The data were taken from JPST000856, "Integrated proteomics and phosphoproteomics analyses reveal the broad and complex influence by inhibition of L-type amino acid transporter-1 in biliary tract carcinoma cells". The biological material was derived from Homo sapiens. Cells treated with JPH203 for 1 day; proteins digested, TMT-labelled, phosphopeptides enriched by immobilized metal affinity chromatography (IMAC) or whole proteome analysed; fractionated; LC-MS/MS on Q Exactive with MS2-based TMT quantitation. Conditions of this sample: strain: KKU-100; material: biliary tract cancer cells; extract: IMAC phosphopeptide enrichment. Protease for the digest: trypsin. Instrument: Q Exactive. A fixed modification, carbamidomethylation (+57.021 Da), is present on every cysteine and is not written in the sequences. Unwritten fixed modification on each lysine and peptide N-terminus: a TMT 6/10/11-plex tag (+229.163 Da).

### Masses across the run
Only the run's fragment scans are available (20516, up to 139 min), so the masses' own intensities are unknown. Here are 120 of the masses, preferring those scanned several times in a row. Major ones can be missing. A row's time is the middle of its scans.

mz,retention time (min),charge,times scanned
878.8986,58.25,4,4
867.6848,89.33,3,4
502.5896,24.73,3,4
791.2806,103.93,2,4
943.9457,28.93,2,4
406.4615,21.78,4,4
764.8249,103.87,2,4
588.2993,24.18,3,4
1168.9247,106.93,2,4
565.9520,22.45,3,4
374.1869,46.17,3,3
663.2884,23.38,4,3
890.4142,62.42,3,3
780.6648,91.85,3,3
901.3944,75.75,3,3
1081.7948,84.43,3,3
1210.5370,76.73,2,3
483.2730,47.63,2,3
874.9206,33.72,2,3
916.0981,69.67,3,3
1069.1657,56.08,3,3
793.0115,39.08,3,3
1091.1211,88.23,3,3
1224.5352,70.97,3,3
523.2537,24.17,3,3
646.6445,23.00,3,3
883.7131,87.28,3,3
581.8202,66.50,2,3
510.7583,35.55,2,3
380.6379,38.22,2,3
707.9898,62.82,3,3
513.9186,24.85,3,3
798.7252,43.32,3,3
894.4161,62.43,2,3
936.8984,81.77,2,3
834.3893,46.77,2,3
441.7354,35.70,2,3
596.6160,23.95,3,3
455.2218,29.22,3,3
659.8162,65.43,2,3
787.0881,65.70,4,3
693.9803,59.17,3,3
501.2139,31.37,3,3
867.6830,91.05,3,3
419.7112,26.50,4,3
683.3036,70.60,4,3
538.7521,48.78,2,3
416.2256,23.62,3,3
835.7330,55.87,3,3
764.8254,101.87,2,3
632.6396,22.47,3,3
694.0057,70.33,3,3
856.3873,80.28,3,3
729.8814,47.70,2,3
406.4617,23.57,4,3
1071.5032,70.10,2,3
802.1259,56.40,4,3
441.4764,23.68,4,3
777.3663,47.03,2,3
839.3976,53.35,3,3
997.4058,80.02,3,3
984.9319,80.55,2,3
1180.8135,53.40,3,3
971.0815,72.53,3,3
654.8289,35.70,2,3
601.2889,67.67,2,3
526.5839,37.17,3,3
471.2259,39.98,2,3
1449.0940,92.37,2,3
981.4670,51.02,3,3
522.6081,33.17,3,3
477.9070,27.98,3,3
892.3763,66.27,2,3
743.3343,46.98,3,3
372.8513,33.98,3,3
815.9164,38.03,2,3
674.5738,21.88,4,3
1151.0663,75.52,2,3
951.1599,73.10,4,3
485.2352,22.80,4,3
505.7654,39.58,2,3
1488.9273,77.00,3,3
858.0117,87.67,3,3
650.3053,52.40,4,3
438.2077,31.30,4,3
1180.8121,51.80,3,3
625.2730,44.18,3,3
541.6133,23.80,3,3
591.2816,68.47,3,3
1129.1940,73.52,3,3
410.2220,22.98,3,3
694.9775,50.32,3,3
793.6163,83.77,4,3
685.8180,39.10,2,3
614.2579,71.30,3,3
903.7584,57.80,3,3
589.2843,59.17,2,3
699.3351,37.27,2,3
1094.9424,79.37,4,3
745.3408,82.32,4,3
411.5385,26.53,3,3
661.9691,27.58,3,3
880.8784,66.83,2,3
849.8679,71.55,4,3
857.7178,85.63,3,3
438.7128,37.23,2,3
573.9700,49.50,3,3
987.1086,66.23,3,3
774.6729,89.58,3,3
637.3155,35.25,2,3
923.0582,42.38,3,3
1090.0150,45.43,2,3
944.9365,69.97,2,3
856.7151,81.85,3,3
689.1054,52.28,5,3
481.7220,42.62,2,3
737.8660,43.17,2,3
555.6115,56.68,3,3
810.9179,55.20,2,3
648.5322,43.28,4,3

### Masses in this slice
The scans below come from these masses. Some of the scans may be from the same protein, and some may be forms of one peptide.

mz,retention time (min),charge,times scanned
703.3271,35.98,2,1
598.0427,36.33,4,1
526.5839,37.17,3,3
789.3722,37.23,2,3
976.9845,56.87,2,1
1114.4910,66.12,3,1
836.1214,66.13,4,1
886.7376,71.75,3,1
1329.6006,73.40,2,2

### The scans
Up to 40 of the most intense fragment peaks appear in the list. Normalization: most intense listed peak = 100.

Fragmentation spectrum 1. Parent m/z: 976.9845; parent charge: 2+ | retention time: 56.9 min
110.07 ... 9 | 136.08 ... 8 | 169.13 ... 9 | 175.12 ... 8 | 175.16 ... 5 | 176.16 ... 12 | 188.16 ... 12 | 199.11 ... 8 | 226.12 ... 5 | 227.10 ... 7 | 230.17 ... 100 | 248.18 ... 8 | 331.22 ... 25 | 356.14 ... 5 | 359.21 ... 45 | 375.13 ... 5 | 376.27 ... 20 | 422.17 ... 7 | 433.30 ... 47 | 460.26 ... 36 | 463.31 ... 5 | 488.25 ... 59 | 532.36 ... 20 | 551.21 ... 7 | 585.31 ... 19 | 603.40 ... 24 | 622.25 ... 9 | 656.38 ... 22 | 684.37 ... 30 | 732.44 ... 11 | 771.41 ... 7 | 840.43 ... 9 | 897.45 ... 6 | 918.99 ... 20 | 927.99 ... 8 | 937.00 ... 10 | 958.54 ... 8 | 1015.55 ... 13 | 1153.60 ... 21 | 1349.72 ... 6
Best match: EEPVSS(+79.97)GPEEAVGK (fairly high)
Protein: Nucleolar protein 56 (NOP56, O00567)
Matched peaks:
230.17  whole tag
488.25  b2
433.30  y2
359.21  b1
460.26  a2
684.37  b4
331.22  a1
603.40  y4
656.38  a4
532.36  y3
376.27  y1
585.31  b3
1015.55  y8
732.44  y5
840.43  b6-98
958.54  y7
927.99  precursor-98^2
199.11  EP-28 internal
771.41  b5
227.10  EP internal
897.45  b7-98
356.14  PEE internal

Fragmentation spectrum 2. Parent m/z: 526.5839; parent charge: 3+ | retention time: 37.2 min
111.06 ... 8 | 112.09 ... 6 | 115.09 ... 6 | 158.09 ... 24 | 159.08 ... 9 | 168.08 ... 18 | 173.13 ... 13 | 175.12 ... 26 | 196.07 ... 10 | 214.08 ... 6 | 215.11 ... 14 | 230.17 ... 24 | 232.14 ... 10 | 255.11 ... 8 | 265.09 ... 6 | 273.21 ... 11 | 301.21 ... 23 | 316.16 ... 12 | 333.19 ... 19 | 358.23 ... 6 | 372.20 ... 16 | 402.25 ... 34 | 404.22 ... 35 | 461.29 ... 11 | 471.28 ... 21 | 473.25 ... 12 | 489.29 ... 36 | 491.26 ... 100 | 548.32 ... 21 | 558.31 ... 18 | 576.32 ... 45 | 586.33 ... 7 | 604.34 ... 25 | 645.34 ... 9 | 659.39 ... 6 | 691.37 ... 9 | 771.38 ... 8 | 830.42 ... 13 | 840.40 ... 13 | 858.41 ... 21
Best match: ATSSSS(+79.97)GSLSATGR (low); ATSSS(+79.97)SGSLSATGR (very low); ATSSSSGS(+79.97)LSATGR (very low)
Protein: Lamin-B2 (LMNB2, Q03252)
Matched peaks for the first candidate:
491.26  y5
576.32  b4
489.29  b3
404.22  y4
402.25  b2
175.12  y1
604.34  y6
230.17  whole tag
158.09  y1-17
301.21  b1
548.32  a4
471.28  b3-18
333.19  y3
558.31  b4-18
215.11  y2-17
316.16  y3-17
473.25  y5-18
461.29  a3
273.21  a1
232.14  y2
645.34  b5-18
159.08  SA internal
691.37  y7
586.33  y6-18
112.09  imm(R-17)

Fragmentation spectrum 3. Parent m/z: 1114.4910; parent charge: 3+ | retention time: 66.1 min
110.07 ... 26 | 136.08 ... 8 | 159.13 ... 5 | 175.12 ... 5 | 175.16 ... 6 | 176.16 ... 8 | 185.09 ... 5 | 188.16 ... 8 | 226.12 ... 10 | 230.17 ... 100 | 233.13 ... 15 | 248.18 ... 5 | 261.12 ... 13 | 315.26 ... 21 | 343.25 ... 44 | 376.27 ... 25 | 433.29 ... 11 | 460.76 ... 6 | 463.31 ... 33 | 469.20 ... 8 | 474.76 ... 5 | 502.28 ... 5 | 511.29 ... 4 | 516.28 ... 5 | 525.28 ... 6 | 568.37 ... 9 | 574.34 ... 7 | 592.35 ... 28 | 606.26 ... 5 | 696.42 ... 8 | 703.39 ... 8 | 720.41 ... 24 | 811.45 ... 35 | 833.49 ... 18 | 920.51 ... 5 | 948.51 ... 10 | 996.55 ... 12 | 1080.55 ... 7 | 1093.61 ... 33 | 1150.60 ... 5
Best match: LPQQDHTTTT(+79.97)DS(+79.97)EM(+15.99)EEPYLQESK (very low); LPQQDHTTT(+79.97)TDS(+79.97)EM(+15.99)EEPYLQESK (very low); LPQQDHTTT(+79.97)T(+79.97)DSEM(+15.99)EEPYLQESK (very low); LPQQDHT(+79.97)TTTDS(+79.97)EM(+15.99)EEPYLQESK (very low)
Protein: Polyhomeotic-like protein 2 (PHC2, Q8IXK0), if the peptide is right
Matched peaks for the first candidate:
230.17  whole tag
343.25  b1
811.45  b5
463.31  y2
1093.61  y7
592.35  y3
110.07  imm(H)
376.27  y1
720.41  y4
315.26  a1
833.49  y5
233.13  PY-28 internal
261.12  PY internal
996.55  y6
948.51  b6
226.12  PQ internal
568.37  b3
696.42  b4
703.39  y4-17
469.20  PQQD internal
136.08  imm(Y)
574.34  y3-18
525.28  b7^2
920.51  a6
606.26  PQQDH internal
516.28  b7-18^2
474.76  b6^2
1150.60  b8

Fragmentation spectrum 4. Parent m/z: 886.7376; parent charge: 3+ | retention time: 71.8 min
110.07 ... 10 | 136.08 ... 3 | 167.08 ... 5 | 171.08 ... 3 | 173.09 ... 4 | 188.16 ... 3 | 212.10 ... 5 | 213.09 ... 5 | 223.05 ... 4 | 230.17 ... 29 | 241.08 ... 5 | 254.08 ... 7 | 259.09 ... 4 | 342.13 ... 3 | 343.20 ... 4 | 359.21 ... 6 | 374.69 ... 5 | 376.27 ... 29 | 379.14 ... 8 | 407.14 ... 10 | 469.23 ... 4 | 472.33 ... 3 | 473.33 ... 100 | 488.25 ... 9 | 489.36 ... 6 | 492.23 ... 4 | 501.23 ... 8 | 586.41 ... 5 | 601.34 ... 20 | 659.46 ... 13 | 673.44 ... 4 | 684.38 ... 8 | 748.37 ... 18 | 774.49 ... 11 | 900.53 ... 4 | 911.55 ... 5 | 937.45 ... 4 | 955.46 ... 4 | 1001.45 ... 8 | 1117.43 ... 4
Best match: EELM(+15.99)SS(+79.97)DLEETAGS(+79.97)TSIPK (low); EELM(+15.99)S(+79.97)SDLEETAGS(+79.97)TSIPK (low); EELM(+15.99)SS(+79.97)DLEET(+79.97)AGSTSIPK (very low); EELM(+15.99)S(+79.97)SDLEET(+79.97)AGSTSIPK (very low)
Protein: Nucleolar protein 56 (NOP56, O00567)
Matched peaks for the first candidate:
473.33  y2
230.17  whole tag
376.27  y1
601.34  b3
748.37  b4
774.49  y5
488.25  b2
684.38  b4-64
359.21  b1
586.41  y3
241.08  EE-18 internal
673.44  y4
1117.43  b7
900.53  y7-98
173.09  TA internal
259.09  EE internal

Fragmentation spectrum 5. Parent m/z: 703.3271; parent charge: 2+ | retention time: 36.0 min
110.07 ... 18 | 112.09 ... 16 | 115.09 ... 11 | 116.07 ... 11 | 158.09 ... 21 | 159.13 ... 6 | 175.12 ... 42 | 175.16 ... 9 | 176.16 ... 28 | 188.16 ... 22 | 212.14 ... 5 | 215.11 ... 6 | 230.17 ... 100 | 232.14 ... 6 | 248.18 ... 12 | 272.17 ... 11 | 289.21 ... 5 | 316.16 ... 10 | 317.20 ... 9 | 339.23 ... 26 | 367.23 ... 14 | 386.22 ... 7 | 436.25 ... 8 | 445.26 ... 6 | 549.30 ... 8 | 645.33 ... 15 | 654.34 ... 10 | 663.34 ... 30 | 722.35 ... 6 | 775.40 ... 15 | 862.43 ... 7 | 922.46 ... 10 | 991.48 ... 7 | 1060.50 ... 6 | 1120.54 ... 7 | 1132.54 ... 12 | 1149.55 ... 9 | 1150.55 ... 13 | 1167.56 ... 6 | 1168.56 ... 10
Best match: SS(+79.97)SSGSLSATGR (medium); SSSSGSLS(+79.97)ATGR (very low)
Protein: Lamin-B2 (LMNB2, Q03252), if the peptide is right
Matched peaks for the first candidate:
230.17  whole tag
175.12  y1
158.09  y1-17
112.09  imm(R-17)
922.46  y10
654.34  precursor-98^2
316.16  y3-17
317.20  b1
991.48  y11-98
386.22  b2-98
232.14  y2
215.11  y2-17
289.21  a1

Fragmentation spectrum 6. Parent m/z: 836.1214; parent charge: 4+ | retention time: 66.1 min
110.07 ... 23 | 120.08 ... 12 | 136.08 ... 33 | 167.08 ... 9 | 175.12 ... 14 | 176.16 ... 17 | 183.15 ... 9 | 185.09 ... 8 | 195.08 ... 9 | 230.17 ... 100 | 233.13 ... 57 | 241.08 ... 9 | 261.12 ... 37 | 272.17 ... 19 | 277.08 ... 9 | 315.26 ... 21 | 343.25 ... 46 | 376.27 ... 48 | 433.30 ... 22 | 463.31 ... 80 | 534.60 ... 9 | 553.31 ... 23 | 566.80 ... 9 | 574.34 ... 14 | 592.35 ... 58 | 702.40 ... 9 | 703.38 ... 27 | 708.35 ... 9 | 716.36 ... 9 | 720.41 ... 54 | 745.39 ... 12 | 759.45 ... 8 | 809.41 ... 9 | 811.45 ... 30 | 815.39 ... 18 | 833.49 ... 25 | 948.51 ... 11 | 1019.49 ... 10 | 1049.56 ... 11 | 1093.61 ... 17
Best match: LPQQDHTT(+79.97)TTDS(+79.97)EM(+15.99)EEPYLQESK (very low); LPQQDHTT(+79.97)T(+79.97)TDSEM(+15.99)EEPYLQESK (very low); LPQQDHTT(+79.97)TT(+79.97)DSEM(+15.99)EEPYLQESK (very low); LPQQDHTTT(+79.97)TDS(+79.97)EM(+15.99)EEPYLQESK (very low)
Protein: Polyhomeotic-like protein 2 (PHC2, Q8IXK0), if the peptide is right
Matched peaks for the first candidate:
230.17  whole tag
463.31  y2
592.35  y3
233.13  PY-28 internal
720.41  y4
376.27  y1
343.25  b1
261.12  PY internal
136.08  imm(Y)
811.45  b5
703.38  y4-17
833.49  y5
110.07  imm(H)
315.26  a1
1093.61  y7
574.34  y3-18
948.51  b6
1049.56  b7
702.40  y4-18
277.08  EM(+15.99) internal
566.80  b8-98^2

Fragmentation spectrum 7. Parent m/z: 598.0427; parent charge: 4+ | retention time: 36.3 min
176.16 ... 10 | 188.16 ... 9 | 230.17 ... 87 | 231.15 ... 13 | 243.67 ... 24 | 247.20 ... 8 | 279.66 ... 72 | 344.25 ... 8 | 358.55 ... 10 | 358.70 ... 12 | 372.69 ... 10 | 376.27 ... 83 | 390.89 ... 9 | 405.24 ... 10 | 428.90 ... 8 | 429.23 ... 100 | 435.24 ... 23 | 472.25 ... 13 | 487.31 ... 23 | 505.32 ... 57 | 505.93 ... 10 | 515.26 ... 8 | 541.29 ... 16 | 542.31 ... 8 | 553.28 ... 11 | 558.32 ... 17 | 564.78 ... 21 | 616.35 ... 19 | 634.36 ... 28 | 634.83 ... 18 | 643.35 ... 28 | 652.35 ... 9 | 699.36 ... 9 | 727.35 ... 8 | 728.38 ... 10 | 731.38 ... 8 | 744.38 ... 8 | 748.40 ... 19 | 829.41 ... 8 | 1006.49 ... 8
Best match: RGDGEKS(+79.97)DEENEEK (high)
Protein: DNA-directed RNA polymerase III subunit RPC7 (POLR3G, O15318)
Matched peaks:
230.17  whole tag
376.27  y1
279.66  b3^2
505.32  y2
634.36  y3
643.35  b8-98^2
487.31  y2-18
748.40  y4
616.35  y3-18
558.32  b3
541.29  b3-17
372.69  b5^2
744.38  b5
542.31  b6-18^2
727.35  b5-17
731.38  y4-17
829.41  b11-98^2
1006.49  y6

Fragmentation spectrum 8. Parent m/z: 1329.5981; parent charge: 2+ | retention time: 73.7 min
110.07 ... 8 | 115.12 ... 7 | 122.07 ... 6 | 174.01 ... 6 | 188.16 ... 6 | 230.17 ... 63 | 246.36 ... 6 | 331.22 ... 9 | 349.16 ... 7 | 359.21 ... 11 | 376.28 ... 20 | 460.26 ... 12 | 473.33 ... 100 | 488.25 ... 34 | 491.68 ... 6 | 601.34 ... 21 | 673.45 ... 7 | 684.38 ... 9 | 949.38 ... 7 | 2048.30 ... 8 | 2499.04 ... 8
Best match: EELM(+15.99)SS(+79.97)DLEETAGS(+79.97)TSIPK (very low); EELM(+15.99)SS(+79.97)DLEETAGST(+79.97)SIPK (very low); EELM(+15.99)S(+79.97)SDLEETAGS(+79.97)TSIPK (very low); EELM(+15.99)S(+79.97)SDLEETAGST(+79.97)SIPK (very low)
Protein: Nucleolar protein 56 (NOP56, O00567), if the peptide is right
Matched peaks for the first candidate:
473.33  y2
230.17  whole tag
488.25  b2
601.34  b3
376.28  y1
460.26  a2
359.21  b1
331.22  a1
684.38  b4-64
673.45  y4

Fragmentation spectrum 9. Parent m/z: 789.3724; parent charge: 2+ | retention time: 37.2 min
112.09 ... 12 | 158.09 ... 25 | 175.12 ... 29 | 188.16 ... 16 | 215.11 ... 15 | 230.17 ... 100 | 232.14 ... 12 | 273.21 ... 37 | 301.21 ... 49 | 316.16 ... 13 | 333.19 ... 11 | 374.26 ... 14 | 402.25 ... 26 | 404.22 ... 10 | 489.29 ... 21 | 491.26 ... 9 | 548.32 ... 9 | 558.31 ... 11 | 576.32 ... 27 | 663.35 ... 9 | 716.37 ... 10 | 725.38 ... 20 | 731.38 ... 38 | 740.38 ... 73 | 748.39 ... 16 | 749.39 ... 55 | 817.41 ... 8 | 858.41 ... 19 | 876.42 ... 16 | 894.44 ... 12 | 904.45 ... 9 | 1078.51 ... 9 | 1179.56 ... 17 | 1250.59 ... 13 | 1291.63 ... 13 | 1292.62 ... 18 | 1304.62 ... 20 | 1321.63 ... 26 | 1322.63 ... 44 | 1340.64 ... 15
Best match: ATSSSS(+79.97)GSLSATGR (fairly high)
Protein: Lamin-B2 (LMNB2, Q03252)
Matched peaks:
230.17  whole tag
740.38  precursor-98^2
301.21  b1
273.21  a1
175.12  y1
576.32  b4
402.25  b2
158.09  y1-17
489.29  b3
1179.56  y13-98
748.39  y8
876.42  b8-98
215.11  y2-17
374.26  a2
316.16  y3-17
112.09  imm(R-17)
232.14  y2
333.19  y3
558.31  b4-18
404.22  y4
548.32  a4
663.35  b5
491.26  y5
904.45  y10-98
1078.51  y12-98
817.41  y9-98

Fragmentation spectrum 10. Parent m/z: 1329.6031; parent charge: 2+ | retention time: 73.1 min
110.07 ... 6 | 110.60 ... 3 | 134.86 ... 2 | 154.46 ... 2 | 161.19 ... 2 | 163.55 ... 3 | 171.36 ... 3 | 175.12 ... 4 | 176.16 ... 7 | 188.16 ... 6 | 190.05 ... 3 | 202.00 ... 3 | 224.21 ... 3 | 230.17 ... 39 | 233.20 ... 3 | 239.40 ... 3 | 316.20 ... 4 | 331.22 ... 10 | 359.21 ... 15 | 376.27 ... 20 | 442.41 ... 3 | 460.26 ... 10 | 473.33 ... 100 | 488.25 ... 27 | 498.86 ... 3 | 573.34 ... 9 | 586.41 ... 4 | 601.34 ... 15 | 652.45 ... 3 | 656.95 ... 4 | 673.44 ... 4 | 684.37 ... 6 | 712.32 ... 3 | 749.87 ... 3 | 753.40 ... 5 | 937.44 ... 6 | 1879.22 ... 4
Best match: EELM(+15.99)SS(+79.97)DLEETAGS(+79.97)TSIPK (very low); EELM(+15.99)S(+79.97)SDLEETAGS(+79.97)TSIPK (very low); EELM(+15.99)SS(+79.97)DLEETAGST(+79.97)SIPK (very low); EELM(+15.99)S(+79.97)SDLEETAGST(+79.97)SIPK (very low)
Protein: Nucleolar protein 56 (NOP56, O00567), if the peptide is right
Matched peaks for the first candidate:
473.33  y2
230.17  whole tag
488.25  b2
376.27  y1
601.34  b3
359.21  b1
331.22  a1
460.26  a2
573.34  a3
684.37  b4-64
586.41  y3
673.44  y4

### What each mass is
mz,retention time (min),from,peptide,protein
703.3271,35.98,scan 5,SS(+79.97)SSGSLSATGR (uncertain),"LMNB2, if the peptide is right"
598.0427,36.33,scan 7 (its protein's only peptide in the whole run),RGDGEKS(+79.97)DEENEEK,POLR3G (rests on one peptide)
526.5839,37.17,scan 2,ATSSSS(+79.97)GSLSATGR (site uncertain),LMNB2
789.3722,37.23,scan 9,ATSSSS(+79.97)GSLSATGR,LMNB2
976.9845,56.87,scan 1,EEPVSS(+79.97)GPEEAVGK,NOP56
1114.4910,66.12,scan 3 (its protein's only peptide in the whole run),LPQQDHTTTT(+79.97)DS(+79.97)EM(+15.99)EEPYLQESK (only a guess),"PHC2, if the peptide is right (rests on one peptide)"
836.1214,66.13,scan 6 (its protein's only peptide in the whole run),LPQQDHTT(+79.97)TTDS(+79.97)EM(+15.99)EEPYLQESK (only a guess),"PHC2, if the peptide is right (rests on one peptide)"
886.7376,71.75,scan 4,EELM(+15.99)SS(+79.97)DLEETAGS(+79.97)TSIPK (site uncertain),NOP56
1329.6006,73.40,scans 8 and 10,EELM(+15.99)SS(+79.97)DLEETAGS(+79.97)TSIPK (only a guess),"NOP56, if the peptide is right"

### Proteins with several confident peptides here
- Scans 1 and 4: 2 peptides of Nucleolar protein 56 (NOP56, O00567). These scans cover residues 515-533 and 565-578 of its 594 residues. Scans 8 and 10 may belong here too.